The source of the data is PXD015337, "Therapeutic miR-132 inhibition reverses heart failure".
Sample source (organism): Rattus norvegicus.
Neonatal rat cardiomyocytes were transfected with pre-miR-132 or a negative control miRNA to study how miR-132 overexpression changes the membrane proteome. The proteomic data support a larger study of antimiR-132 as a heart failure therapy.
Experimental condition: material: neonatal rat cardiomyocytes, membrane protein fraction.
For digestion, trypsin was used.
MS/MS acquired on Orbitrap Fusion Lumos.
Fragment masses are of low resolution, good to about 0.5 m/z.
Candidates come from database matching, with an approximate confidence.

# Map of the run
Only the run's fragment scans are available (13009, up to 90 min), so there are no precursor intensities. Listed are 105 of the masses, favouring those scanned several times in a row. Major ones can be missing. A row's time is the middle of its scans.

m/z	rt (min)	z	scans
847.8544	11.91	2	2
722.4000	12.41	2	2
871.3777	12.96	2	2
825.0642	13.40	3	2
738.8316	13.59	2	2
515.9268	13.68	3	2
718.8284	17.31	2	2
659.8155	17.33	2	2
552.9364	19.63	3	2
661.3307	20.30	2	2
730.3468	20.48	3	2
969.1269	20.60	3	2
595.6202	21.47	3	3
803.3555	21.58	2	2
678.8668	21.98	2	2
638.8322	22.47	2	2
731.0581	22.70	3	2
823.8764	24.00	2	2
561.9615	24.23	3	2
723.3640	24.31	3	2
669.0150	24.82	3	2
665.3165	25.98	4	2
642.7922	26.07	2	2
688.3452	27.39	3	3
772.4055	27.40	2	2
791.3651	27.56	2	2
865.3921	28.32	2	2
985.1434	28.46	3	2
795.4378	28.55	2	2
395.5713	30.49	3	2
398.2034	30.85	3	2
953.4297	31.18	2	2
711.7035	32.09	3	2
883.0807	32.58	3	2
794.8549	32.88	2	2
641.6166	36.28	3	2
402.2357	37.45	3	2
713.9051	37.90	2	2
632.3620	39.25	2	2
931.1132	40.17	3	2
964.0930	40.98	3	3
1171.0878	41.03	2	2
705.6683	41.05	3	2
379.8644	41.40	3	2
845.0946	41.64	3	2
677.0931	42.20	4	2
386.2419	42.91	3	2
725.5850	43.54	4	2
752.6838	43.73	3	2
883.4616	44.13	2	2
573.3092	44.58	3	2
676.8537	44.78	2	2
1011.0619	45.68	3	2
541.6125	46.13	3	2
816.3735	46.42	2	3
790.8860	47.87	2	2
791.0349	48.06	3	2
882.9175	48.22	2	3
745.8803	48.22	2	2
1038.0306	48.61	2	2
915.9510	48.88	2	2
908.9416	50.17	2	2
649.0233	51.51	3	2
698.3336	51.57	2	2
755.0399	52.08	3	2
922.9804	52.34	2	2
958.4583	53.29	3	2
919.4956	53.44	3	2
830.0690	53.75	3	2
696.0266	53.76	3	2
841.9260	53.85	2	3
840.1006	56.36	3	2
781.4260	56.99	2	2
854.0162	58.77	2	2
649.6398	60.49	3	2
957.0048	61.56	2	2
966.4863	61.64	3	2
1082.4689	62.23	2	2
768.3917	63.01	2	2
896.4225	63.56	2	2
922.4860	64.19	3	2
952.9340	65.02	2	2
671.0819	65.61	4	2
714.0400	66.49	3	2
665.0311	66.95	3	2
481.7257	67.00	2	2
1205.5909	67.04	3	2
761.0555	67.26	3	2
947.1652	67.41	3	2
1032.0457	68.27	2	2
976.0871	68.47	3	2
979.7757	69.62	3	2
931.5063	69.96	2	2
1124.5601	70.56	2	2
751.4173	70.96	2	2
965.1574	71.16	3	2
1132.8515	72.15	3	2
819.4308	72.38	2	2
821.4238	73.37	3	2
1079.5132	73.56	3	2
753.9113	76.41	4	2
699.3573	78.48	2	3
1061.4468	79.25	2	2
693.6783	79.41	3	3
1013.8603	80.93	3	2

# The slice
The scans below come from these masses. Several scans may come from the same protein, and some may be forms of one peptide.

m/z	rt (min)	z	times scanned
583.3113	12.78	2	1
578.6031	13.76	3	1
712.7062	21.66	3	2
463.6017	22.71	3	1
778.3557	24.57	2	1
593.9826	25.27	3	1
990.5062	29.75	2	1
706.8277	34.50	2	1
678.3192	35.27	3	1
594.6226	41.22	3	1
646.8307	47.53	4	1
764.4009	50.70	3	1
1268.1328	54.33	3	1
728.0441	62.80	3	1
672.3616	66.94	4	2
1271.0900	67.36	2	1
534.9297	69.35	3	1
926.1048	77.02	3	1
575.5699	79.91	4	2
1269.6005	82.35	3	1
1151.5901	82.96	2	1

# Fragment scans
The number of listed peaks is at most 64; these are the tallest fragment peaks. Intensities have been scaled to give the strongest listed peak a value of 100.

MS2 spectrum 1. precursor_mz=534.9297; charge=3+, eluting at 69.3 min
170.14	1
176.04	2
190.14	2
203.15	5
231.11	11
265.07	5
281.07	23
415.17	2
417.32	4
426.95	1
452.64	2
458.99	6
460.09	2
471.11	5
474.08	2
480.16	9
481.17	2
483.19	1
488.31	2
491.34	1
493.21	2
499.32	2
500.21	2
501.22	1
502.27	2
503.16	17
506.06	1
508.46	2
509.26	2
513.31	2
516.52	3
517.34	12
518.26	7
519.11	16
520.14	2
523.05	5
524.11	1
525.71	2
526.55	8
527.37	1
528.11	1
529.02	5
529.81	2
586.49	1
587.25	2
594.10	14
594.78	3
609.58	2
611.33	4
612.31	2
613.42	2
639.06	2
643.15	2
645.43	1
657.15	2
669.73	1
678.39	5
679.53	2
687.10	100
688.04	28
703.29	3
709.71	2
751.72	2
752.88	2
Fragment matches: {"y5^2": 265.07, "b10^2": 594.10, "y7": 687.10, "y7 isotope": 688.04}
Call: DHIC[Carbamidomethyl]KDM[Oxidation]SALVAAR - probable
Protein: DNA (cytosine-5)-methyltransferase (Dnmt1, F1LQT9)

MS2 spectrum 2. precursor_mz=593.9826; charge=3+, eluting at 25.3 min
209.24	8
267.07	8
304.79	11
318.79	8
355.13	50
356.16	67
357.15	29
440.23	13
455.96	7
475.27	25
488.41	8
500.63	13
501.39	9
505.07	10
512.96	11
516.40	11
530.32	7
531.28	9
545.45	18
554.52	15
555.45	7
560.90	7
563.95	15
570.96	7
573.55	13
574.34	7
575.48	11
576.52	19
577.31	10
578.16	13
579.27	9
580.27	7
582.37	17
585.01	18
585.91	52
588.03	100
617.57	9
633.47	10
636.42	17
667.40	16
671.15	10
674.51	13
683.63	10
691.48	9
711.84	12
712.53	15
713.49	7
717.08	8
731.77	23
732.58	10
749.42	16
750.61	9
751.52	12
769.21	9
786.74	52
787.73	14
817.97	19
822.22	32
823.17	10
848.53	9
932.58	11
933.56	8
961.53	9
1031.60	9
Fragment matches: {"b2": 209.24, "b6^2": 318.79, "b4": 440.23, "y9^2": 516.40, "p-18^3": 588.03, "y5": 633.47, "b6": 636.42, "b12^2": 667.40, "y12^2": 671.15, "b13^2": 717.08, "b7": 749.42, "b7 isotope": 750.61, "y14^2": 786.74, "y15^2": 822.22, "b8": 848.53, "y8": 932.58, "y8 isotope": 933.56, "y9": 1031.60}
Call: HAAC[Carbamidomethyl]PVLVGNKWVSNK - confident
Protein: Prolyl 4-hydroxylase subunit alpha-1 (P4ha1, P54001)

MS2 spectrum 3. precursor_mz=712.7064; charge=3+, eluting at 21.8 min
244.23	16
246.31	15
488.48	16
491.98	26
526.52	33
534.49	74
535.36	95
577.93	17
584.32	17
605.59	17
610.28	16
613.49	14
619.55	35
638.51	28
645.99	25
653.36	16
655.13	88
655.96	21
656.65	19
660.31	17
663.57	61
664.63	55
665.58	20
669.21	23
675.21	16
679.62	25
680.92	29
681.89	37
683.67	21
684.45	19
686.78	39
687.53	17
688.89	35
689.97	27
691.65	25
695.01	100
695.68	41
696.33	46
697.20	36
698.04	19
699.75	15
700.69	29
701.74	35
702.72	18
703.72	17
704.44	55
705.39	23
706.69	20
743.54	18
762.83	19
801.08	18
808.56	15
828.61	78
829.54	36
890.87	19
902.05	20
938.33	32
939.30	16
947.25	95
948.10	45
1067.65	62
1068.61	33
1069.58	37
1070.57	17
Fragment matches: {"y2": 244.23, "b12^2": 491.98, "y11^2": 534.49, "b13^2": 535.36, "y12^2": 577.93, "y13^2": 613.49, "b15^2": 619.55, "b16-18^2": 645.99, "b16^2": 655.13, "b9": 743.54, "y8": 828.61, "y8 isotope": 829.54, "b21^2": 890.87, "b22^2": 947.25, "y11": 1067.65, "y11 isotope": 1068.61, "b13": 1069.58, "b13 isotope": 1070.57}
Call: RAASAAGASPAASPAAPESGTIPK - probable
Protein: Alkyldihydroxyacetonephosphate synthase, peroxisomal (Agps, Q9EQR2)

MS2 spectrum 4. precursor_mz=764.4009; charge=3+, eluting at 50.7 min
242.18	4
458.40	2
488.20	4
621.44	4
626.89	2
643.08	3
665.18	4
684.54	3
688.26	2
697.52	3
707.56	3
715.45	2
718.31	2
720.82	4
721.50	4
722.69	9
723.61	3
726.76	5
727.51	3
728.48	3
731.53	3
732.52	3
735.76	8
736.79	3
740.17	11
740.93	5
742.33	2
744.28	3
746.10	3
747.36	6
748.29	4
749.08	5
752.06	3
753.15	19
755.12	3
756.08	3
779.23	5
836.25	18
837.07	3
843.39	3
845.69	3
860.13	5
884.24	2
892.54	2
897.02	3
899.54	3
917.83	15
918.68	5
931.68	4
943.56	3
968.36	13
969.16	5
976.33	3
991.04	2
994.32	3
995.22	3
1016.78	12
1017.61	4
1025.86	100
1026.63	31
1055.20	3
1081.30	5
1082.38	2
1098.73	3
Fragment matches: {"b2": 242.18, "b4": 458.40, "b5": 621.44, "y13^2": 665.18, "y7": 684.54, "y14^2": 722.69, "b13^2": 740.17, "y15^2": 779.23, "y16^2": 836.25, "y9": 899.54, "y17^2": 917.83, "y18^2": 968.36, "b18^2": 995.22, "y19-18^2": 1016.78, "y19^2": 1025.86}
Call: LQDTYNLDTNTISKGNLPGVK - confident
Protein: Prolyl 4-hydroxylase subunit alpha-1 (P4ha1, P54001)

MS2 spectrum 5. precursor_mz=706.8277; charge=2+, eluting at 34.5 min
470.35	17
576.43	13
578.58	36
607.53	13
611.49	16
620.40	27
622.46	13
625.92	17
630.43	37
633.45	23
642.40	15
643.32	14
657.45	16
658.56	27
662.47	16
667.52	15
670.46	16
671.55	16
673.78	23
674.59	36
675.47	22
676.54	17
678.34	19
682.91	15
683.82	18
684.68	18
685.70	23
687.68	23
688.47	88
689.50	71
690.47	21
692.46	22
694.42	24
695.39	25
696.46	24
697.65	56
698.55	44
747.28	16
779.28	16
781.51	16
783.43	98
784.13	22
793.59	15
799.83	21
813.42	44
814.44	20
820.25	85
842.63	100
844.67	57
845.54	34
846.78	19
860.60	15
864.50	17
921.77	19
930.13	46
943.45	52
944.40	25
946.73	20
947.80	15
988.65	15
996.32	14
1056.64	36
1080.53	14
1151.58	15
Fragment matches: {"b5": 470.35, "y10^2": 578.58, "y6": 620.40, "b6": 630.43, "p-18^2": 697.65, "y7": 783.43, "y8": 943.45, "y8 isotope": 944.40, "y9": 1056.64, "b10": 1080.53, "b11": 1151.58}
Call: GAEVLC[Carbamidomethyl]YSEAASR - confident
Protein: Metalloreductase STEAP4 (Steap4, Q4V8K1)

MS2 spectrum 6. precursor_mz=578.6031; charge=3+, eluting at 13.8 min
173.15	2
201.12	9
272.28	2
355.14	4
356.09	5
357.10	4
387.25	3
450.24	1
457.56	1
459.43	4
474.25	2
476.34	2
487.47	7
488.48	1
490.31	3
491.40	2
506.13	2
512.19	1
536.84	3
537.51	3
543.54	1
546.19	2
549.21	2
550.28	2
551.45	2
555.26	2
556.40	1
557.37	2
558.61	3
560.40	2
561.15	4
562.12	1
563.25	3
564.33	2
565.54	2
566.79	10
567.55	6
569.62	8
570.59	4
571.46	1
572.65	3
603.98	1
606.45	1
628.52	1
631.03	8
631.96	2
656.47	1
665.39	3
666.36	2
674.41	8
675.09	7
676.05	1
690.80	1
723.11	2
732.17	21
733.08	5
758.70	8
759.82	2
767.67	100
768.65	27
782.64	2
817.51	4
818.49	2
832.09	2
Fragment matches: {"a2": 173.15, "b2": 201.12, "b3": 272.28, "y8^2": 487.47, "y9^2": 536.84, "y11^2": 631.03, "y12^2": 674.41, "y13^2": 732.17, "y14^2": 767.67, "y7": 817.51, "y7 isotope": 818.49}
Call: AEADSTSVRPEDATER - confident
Protein: Inverted formin 2 (Inf2, A0ABK0LVR6)

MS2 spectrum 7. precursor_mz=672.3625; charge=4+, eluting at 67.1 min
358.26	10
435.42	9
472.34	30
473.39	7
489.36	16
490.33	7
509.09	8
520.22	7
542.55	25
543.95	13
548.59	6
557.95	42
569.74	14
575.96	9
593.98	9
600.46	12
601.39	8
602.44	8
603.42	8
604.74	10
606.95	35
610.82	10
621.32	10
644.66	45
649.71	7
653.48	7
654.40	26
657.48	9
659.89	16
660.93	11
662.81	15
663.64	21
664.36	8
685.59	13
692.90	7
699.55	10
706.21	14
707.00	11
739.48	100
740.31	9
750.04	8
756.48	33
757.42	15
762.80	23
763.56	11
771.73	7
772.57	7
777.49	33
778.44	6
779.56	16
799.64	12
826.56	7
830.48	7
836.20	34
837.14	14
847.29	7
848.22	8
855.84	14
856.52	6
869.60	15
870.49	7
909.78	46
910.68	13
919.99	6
Fragment matches: {"y3": 358.26, "y8^2": 435.42, "y4": 472.34, "y4 isotope": 473.39, "y9^2": 509.09, "b15^3": 557.95, "b11^2": 600.46, "b16^3": 606.95, "b17^3": 644.66, "y6": 699.55, "b20^3 or y7-17": 739.48, "y7": 756.48, "y7 isotope": 757.42, "b21^3": 777.49, "b14^2": 779.56, "b15^2": 836.20, "y8": 869.60, "y8 isotope": 870.49, "b16^2": 909.78}
Call: KQKIEGSEPTTPFNLFIGNLNPNK - probable
Protein: Nucleolin (Ncl, P13383)

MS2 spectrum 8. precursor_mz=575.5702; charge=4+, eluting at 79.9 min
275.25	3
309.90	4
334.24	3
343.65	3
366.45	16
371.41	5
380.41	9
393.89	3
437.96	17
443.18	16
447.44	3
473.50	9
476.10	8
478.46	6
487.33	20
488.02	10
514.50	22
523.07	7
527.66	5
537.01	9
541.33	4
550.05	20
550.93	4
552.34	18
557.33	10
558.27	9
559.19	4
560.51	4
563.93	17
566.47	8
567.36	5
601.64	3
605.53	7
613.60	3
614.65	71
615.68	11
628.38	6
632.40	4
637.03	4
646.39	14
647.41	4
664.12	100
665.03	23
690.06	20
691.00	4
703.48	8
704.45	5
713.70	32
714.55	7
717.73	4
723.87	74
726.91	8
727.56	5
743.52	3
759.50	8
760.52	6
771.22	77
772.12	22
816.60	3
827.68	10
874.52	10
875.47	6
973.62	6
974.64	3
Fragment matches: {"y2": 275.25, "b7^2": 380.41, "b8^2": 437.96, "y12^3": 443.18, "b9^2": 487.33, "y9^2 or y14^3": 514.50, "b10^2": 537.01, "y10^2": 550.05, "y15^3": 552.34, "y11^2": 614.65, "b12^2": 637.03, "b6": 646.39, "b6 isotope": 647.41, "y12^2": 664.12, "y19^3": 690.06, "y13^2": 713.70, "y20^3": 723.87, "b7": 759.50, "y14^2": 771.22, "y15^2": 827.68, "b8": 874.52, "b8 isotope": 875.47, "b9": 973.62, "b9 isotope": 974.64}
Call: MTKDGLLDVVEALQSPLVDKK - confident
Protein: Acyl-coenzyme A thioesterase 2, mitochondrial (Acot2, O55171)

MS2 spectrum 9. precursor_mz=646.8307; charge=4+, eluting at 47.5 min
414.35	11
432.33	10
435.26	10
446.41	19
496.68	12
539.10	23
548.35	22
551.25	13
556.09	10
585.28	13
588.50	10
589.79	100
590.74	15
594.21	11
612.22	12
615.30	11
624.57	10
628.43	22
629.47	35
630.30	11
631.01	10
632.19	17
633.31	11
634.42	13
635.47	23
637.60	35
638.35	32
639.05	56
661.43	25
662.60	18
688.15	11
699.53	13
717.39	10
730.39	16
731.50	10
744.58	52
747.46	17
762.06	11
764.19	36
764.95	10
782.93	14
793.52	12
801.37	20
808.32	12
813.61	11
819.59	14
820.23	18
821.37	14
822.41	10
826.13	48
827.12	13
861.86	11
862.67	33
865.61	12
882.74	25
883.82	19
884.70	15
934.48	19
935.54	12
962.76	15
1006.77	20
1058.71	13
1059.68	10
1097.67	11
Fragment matches: {"b3": 435.26, "b4": 548.35, "b9^2": 631.01, "b5": 661.43, "b10^2": 699.53, "y13^2": 744.58, "b11^2": 764.19, "y14^2": 826.13, "y8": 862.67, "y15^2": 882.74, "b7": 934.48, "b7 isotope": 935.54, "y16^2": 962.76, "b16^2": 1006.77, "y10": 1058.71, "y10 isotope": 1059.68, "b8": 1097.67}
Call: RYDLLC[Carbamidomethyl]LYYHEPVSSDKVAQK - probable
Protein: Calsequestrin-2 (Casq2, P51868)

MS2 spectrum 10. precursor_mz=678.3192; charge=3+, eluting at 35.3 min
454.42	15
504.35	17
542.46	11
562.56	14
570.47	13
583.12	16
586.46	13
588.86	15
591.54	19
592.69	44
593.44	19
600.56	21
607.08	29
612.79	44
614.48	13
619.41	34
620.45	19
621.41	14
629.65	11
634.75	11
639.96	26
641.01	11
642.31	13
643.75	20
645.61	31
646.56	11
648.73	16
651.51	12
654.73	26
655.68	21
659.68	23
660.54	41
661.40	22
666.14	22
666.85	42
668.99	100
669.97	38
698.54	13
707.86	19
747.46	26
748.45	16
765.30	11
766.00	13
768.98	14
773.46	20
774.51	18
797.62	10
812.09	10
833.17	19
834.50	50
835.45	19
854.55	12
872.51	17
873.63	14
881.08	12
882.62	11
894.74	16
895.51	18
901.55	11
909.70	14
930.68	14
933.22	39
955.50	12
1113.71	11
Fragment matches: {"y4": 504.35, "y10^2": 570.47, "b12^2": 600.56, "y5": 619.41, "b14^2": 707.86, "y6": 747.46, "y6 isotope": 748.45, "y14^2": 797.62, "y15^2": 833.17, "y7": 834.50, "y7 isotope": 835.45, "y17^2": 933.22}
Call: APSIAVHSMSSMSQDTEVR - probable
Protein: Tyrosine-protein phosphatase non-receptor type 1 (Ptpn1, P20417)

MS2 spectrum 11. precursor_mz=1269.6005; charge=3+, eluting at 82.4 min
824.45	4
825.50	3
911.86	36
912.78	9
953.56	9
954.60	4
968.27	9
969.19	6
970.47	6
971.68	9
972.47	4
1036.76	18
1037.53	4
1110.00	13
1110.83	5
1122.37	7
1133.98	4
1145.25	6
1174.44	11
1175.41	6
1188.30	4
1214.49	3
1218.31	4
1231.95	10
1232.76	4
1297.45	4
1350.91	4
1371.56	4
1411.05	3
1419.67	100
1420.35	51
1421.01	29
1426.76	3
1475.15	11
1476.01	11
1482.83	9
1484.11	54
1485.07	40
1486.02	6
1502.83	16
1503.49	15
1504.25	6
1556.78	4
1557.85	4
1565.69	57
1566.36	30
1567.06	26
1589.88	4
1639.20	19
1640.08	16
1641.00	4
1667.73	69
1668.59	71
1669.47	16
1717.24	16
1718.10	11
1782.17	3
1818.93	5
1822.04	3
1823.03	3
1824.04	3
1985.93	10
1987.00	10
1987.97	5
Fragment matches: {"b7-17": 824.45, "y15^2": 911.86, "y16^2": 968.27, "b8": 970.47, "y19^2": 1110.00, "y20^2": 1174.44, "b10": 1214.49, "y21^2": 1231.95, "y22^2": 1297.45, "y24^2": 1419.67, "y25-18^2 or y25-17^2": 1475.15, "y12": 1482.83, "y25^2": 1484.11, "y26^2": 1565.69, "y27^2": 1639.20, "y28^2": 1667.73, "y29^2": 1717.24, "b17": 1985.93, "b17 isotope": 1987.00}
Call: MNEVGFYEPFMDEPSVIPNKPYTEEELVEFVK - probable
Protein: Calsequestrin-2 (Casq2, P51868)

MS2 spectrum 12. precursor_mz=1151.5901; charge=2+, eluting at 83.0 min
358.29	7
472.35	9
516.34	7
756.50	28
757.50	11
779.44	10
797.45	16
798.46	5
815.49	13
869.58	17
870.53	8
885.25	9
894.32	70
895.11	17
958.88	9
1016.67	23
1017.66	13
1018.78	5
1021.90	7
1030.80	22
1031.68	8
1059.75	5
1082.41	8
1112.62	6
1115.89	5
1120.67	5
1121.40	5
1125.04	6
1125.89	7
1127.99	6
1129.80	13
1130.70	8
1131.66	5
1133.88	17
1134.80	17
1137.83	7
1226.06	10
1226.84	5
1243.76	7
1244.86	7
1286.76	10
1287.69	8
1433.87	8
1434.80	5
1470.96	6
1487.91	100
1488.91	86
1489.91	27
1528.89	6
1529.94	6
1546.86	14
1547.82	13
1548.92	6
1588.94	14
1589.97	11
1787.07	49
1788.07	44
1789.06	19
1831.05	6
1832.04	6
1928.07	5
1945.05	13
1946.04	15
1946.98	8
Relative to scan 7, the neutral mass is about 384.26 Da lighter. Recurring here: scan 7's y3, y4, y7 and y8.
Fragment matches: {"y3": 358.29, "y4": 472.35, "b5": 516.34, "y7": 756.50, "y7 isotope": 757.50, "b8-18": 797.45, "b8": 815.49, "y8": 869.58, "y8 isotope": 870.53, "y16-18^2": 885.25, "y16^2": 894.32, "y17^2": 958.88, "y9": 1016.67, "y9 isotope": 1017.66, "y19^2": 1030.80, "b10": 1059.75, "y10-17": 1112.62, "y10": 1129.80, "y10 isotope": 1130.70, "y11": 1243.76, "y11 isotope": 1244.86, "b12": 1286.76, "b12 isotope": 1287.69, "b13": 1433.87, "b13 isotope": 1434.80, "y13-17": 1470.96, "y13": 1487.91, "y13 isotope": 1488.91, "b14-18": 1528.89, "b14": 1546.86, "b14 isotope": 1547.82, "y14": 1588.94, "y14 isotope": 1589.97, "y16": 1787.07, "y16 isotope": 1788.07, "b17": 1831.05, "b17 isotope": 1832.04, "b18-17": 1928.07, "b18": 1945.05, "b18 isotope": 1946.04}
Call: IEGSEPTTPFNLFIGNLNPNK - confident
Protein: Nucleolin (Ncl, P13383)

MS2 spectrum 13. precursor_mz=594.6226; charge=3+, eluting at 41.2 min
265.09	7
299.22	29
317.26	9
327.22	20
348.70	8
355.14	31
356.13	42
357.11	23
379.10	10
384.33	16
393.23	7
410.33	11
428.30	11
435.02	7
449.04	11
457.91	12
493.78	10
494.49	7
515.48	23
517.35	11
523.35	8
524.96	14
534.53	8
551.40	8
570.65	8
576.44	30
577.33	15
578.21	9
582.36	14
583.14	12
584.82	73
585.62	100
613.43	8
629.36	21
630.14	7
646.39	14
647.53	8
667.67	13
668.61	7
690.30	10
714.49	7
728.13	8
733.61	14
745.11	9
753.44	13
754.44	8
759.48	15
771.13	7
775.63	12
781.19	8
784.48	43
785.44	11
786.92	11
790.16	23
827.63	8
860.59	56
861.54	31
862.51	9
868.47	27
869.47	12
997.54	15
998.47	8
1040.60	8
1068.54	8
Fragment matches: {"y3-18": 299.22, "y3": 317.26, "b7^2": 393.23, "y4-18": 428.30, "y7^2": 435.02, "b8^2": 457.91, "b9^2": 515.48, "y5-17 or y10-18^2": 576.44, "y10^2": 585.62, "b5": 613.43, "b6": 714.49, "b12^2": 733.61, "y6": 753.44, "y6 isotope": 754.44, "b13^2": 790.16, "y7": 868.47, "y7 isotope": 869.47, "y8": 997.54, "y8 isotope": 998.47, "y9": 1068.54}
Call: HKSFLTAEDC[Carbamidomethyl]FELGK - confident
Protein: Prolyl 4-hydroxylase subunit alpha-1 (P4ha1, P54001)

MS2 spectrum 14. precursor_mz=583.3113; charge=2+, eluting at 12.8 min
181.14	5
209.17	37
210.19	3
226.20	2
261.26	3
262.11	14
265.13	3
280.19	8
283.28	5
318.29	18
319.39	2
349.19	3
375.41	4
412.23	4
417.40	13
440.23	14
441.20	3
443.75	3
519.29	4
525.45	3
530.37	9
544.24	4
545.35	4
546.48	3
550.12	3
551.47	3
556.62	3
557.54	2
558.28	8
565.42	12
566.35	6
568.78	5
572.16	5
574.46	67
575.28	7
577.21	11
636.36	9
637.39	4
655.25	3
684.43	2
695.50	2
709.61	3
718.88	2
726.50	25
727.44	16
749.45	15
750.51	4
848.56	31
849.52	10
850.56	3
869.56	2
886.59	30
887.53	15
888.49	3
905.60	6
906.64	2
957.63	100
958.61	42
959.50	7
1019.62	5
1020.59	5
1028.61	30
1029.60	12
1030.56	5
Relative to scan 2, this peptide measures about 614.32 Da lighter. Shared peaks include scan 2's b2, b4, b6, b7 and b8. Moved by the same mass: that scan's y8 to 318.29 (y3 here), y9 to 417.40 (y4 here).
Fragment matches: {"a2": 181.14, "b2": 209.17, "y2": 261.26, "b3-18": 262.11, "b3": 280.19, "y3": 318.29, "a4": 412.23, "y4": 417.40, "b4": 440.23, "b4 isotope": 441.20, "b5-18": 519.29, "y5": 530.37, "p-18^2": 574.46, "b6": 636.36, "b6 isotope": 637.39, "y7": 726.50, "b7": 749.45, "b7 isotope": 750.51, "b8": 848.56, "b8 isotope": 849.52, "y8-17": 869.56, "y8": 886.59, "b9": 905.60, "b9 isotope": 906.64, "y9": 957.63, "y9 isotope": 958.61, "b10": 1019.62, "y10": 1028.61, "y10 isotope": 1029.60}
Call: HAAC[Carbamidomethyl]PVLVGNK - confident
Protein: Prolyl 4-hydroxylase subunit alpha-1 (P4ha1, P54001)

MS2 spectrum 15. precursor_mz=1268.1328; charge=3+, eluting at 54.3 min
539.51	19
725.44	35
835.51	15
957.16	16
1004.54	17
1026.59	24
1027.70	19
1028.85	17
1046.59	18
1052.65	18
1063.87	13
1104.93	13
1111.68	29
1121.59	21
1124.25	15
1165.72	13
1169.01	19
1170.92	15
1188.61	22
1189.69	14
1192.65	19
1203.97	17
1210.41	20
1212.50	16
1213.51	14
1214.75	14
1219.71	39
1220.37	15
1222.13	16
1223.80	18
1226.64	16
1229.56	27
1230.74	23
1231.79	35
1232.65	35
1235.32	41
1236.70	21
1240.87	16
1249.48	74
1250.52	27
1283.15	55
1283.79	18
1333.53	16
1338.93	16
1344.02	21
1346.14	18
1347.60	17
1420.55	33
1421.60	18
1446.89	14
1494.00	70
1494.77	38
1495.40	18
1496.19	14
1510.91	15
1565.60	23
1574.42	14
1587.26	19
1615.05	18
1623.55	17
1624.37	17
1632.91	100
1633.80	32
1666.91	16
Fragment matches: {"y5": 539.51, "y17^2": 1004.54, "b18^2": 1063.87, "b19^2": 1121.59, "y10": 1188.61, "y10 isotope": 1189.69, "b13": 1565.60, "y27^2": 1615.05, "b27-18^2": 1623.55, "b27^2": 1632.91}
Call: KEDSDEDEDEEDEDDSDEDEDEEDEFEPPVVK - probable
Protein: Nucleolin (Ncl, P13383)

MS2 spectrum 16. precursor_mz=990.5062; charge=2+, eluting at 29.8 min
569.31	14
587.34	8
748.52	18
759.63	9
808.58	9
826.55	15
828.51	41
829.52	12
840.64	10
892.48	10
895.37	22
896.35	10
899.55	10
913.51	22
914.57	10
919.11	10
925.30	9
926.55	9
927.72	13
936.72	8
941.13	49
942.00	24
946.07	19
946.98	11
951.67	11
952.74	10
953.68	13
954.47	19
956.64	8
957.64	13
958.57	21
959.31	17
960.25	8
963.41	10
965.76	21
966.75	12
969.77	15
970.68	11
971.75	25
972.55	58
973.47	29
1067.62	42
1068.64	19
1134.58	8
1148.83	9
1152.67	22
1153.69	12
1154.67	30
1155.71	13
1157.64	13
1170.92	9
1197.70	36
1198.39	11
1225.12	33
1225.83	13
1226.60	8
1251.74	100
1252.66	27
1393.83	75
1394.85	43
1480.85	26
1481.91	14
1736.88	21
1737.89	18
Compared with scan 3, this peptide measures about 156.10 Da lighter. Recurring here: scan 3's y8 and y11. Moved by the same mass: scan 3's b9 to 587.34 (b8 here), b13 to 913.51 (b12 here).
Fragment matches: {"b8-18": 569.31, "b8": 587.34, "b11": 826.55, "y8": 828.51, "y8 isotope": 829.52, "y19^2": 840.64, "y9": 899.55, "b12": 913.51, "b12 isotope": 914.57, "y11": 1067.62, "y11 isotope": 1068.64, "b15-18": 1134.58, "b15": 1152.67, "b15 isotope": 1153.69, "y12": 1154.67, "y12 isotope": 1155.71, "y13": 1225.83, "y15": 1393.83, "y15 isotope": 1394.85, "y16": 1480.85, "y16 isotope": 1481.91, "b21": 1736.88, "b21 isotope": 1737.89}
Call: AASAAGASPAASPAAPESGTIPK - confident
Protein: Alkyldihydroxyacetonephosphate synthase, peroxisomal (Agps, Q9EQR2)

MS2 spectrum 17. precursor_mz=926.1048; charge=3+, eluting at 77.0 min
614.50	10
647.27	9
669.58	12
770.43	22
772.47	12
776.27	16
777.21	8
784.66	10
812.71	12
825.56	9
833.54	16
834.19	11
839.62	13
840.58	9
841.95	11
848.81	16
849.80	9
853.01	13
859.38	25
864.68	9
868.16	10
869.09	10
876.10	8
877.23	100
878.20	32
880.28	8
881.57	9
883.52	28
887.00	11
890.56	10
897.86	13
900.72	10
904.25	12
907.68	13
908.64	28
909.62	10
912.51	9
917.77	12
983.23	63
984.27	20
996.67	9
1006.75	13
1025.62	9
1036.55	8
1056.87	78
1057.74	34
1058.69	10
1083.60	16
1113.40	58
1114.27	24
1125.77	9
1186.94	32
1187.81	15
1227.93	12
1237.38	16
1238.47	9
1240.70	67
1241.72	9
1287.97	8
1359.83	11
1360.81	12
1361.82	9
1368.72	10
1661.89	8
Fragment matches: {"b6-18": 647.27, "y6": 772.47, "y12^2": 784.66, "y13^2": 848.81, "y14^2": 877.23, "y7-17": 883.52, "y16^2": 983.23, "y17^2": 1056.87, "y18^2": 1113.40, "y19^2": 1186.94, "y20^2": 1237.38, "y21^2": 1287.97}
Call: SDTTFLFLVGQDDHNWKSEFYAR - confident
Protein: Acyl-coenzyme A thioesterase 2, mitochondrial (Acot2, O55171)

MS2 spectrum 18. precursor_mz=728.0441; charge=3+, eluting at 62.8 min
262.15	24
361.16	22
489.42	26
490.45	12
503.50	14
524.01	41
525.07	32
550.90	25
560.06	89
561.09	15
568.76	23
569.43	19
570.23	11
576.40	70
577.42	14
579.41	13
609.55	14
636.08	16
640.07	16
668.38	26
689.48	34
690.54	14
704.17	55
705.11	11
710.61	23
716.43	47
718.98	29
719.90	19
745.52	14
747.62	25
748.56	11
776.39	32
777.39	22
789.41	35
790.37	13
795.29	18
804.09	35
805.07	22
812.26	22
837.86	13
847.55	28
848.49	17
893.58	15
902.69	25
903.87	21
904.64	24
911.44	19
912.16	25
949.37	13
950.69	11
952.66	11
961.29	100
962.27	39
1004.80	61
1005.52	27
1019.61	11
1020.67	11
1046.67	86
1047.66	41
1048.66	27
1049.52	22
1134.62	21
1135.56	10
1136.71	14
Fragment matches: {"y2": 262.15, "y3": 361.16, "y4": 489.42, "b4": 503.50, "y5": 576.40, "y5 isotope": 577.42, "b11^2": 640.07, "y6": 689.48, "y6 isotope": 690.54, "b12^2": 704.17, "b6": 745.52, "b13^2": 747.62, "y7 or y14^2": 776.39, "b14^2": 804.09, "b15^2": 847.55, "b16-18^2": 902.69, "y8 or y16^2": 904.64, "b16^2": 911.44, "b17^2": 961.29, "b18^2": 1004.80, "y9": 1019.61, "y10": 1134.62, "y10 isotope": 1135.56}
Call: KVFQEIFGVDDQSLSQVSR - confident
Protein: Ac2-233 (Igtp, Q7TPJ1)

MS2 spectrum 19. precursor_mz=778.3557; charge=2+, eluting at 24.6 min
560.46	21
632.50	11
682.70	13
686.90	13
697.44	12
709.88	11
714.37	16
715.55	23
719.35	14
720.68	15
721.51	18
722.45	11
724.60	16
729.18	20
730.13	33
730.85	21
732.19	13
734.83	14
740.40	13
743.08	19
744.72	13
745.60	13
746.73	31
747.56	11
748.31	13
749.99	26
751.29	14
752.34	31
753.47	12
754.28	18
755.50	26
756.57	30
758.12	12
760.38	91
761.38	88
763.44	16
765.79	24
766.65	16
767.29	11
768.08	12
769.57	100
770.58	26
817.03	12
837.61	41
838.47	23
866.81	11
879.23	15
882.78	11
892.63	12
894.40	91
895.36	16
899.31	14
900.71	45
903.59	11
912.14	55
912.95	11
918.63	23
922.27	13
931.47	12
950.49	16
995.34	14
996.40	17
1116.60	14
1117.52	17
Fragment matches: {"b8": 719.35, "p-18^2": 769.57, "y8": 837.61, "y8 isotope": 838.47, "y9": 950.49}
Call: SGSGMSVISSSSADQR - probable
Protein: Intersectin-1 (Itsn1, Q9WVE9)

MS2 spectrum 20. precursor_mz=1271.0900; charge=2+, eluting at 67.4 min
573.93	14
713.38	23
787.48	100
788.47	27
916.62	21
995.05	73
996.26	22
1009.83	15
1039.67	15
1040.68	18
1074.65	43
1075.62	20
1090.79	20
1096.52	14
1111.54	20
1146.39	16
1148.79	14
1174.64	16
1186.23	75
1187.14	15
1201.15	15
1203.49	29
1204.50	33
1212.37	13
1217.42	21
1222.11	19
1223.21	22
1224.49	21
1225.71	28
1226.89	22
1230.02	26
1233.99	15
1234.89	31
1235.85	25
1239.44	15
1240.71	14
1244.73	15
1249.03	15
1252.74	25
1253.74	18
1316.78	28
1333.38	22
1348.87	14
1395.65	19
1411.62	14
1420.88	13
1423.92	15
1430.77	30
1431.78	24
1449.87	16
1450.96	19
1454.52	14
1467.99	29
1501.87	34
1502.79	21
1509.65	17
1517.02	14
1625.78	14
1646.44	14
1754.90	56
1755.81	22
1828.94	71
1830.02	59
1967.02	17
Fragment matches: {"b7": 713.38, "y6": 787.48, "y6 isotope": 788.47, "y7": 916.62, "b10": 1040.68, "y9": 1074.65, "y9 isotope": 1075.62, "b11": 1111.54, "y21^2": 1186.23, "b12": 1225.71, "b12 isotope": 1226.89, "y11": 1316.78, "y12": 1430.77, "y12 isotope": 1431.78, "y13": 1501.87, "y13 isotope": 1502.79, "b16": 1625.78, "b17": 1754.90, "b17 isotope": 1755.81, "y16": 1828.94, "y16 isotope": 1830.02}
Call: LGPQDSDPTEANLESAEPELC[Carbamidomethyl]IR - probable
Protein: Inverted formin 2 (Inf2, A0ABK0LVR6)

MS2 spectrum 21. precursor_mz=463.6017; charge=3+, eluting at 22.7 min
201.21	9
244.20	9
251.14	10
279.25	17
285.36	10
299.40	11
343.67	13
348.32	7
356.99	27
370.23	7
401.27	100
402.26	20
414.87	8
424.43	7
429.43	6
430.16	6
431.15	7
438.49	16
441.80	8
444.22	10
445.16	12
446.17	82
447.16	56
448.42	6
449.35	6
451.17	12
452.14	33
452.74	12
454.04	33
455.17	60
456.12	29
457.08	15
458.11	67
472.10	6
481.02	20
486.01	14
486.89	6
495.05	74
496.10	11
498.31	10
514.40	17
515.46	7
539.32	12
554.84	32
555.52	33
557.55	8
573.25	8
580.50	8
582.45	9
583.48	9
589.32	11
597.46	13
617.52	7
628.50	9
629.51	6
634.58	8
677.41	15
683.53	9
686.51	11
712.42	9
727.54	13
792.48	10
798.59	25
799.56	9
Fragment matches: {"y3^2": 201.21, "b6^2": 299.40, "b7^2": 356.99, "y3": 401.27, "y3 isotope": 402.26, "b8-18^2": 429.43, "b8^2": 438.49, "y7^2": 446.17, "b9-18^2": 486.01, "b9^2": 495.05, "b5": 498.31, "y4": 514.40, "y4 isotope": 515.46, "b6": 597.46, "y5": 677.41, "b7": 712.42, "y6": 792.48}
Call: KKGIAVDYLPER - probable
Protein: Prolyl 4-hydroxylase subunit alpha-1 (P4ha1, P54001)

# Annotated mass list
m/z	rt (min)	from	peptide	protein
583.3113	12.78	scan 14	HAAC[Carbamidomethyl]PVLVGNK	P4ha1
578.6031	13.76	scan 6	AEADSTSVRPEDATER	Inf2
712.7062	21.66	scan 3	RAASAAGASPAASPAAPESGTIPK	Agps
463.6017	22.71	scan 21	KKGIAVDYLPER	P4ha1
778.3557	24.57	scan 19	SGSGMSVISSSSADQR	Itsn1
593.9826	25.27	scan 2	HAAC[Carbamidomethyl]PVLVGNKWVSNK	P4ha1
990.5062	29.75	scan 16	AASAAGASPAASPAAPESGTIPK	Agps
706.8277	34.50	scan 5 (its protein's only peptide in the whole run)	GAEVLC[Carbamidomethyl]YSEAASR	Steap4 (rests on one peptide)
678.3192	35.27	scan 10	APSIAVHSMSSMSQDTEVR	Ptpn1
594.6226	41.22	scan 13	HKSFLTAEDC[Carbamidomethyl]FELGK	P4ha1
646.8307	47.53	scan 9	RYDLLC[Carbamidomethyl]LYYHEPVSSDKVAQK	Casq2
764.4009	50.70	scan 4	LQDTYNLDTNTISKGNLPGVK	P4ha1
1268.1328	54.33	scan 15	KEDSDEDEDEEDEDDSDEDEDEEDEFEPPVVK	Ncl
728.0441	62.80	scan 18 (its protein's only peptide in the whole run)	KVFQEIFGVDDQSLSQVSR	Igtp (rests on one peptide)
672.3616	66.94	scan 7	KQKIEGSEPTTPFNLFIGNLNPNK	Ncl
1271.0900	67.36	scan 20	LGPQDSDPTEANLESAEPELC[Carbamidomethyl]IR	Inf2
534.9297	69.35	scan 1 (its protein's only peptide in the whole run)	DHIC[Carbamidomethyl]KDM[Oxidation]SALVAAR	Dnmt1 (rests on one peptide)
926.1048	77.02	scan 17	SDTTFLFLVGQDDHNWKSEFYAR	Acot2
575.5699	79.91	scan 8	MTKDGLLDVVEALQSPLVDKK	Acot2
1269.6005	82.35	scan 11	MNEVGFYEPFMDEPSVIPNKPYTEEELVEFVK	Casq2
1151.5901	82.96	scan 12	IEGSEPTTPFNLFIGNLNPNK	Ncl

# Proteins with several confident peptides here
- Scans 2, 4, 13, 14 and 21: 5 peptides of Prolyl 4-hydroxylase subunit alpha-1 (P4ha1, P54001). These scans cover residues 137-172, 275-286 and 500-515 of its 534 residues.
- Scans 3 and 16: 2 peptides of Alkyldihydroxyacetonephosphate synthase, peroxisomal (Agps, Q9EQR2). These scans cover residues 48-71 of its 644 residues.
- Scans 6 and 20: 2 peptides of Inverted formin 2 (Inf2, A0ABK0LVR6). These scans cover residues 43-65 and 1183-1198 of its 1286 residues.
- Scans 7, 12 and 15: 3 peptides of Nucleolin (Ncl, P13383). These scans cover residues 142-173 and 299-322 of its 713 residues.
- Scans 8 and 17: 2 peptides of Acyl-coenzyme A thioesterase 2, mitochondrial (Acot2, O55171). These scans cover residues 325-345 and 353-375 of its 453 residues.
- Scans 9 and 11: 2 peptides of Calsequestrin-2 (Casq2, P51868). These scans cover residues 48-68 and 211-242 of its 413 residues.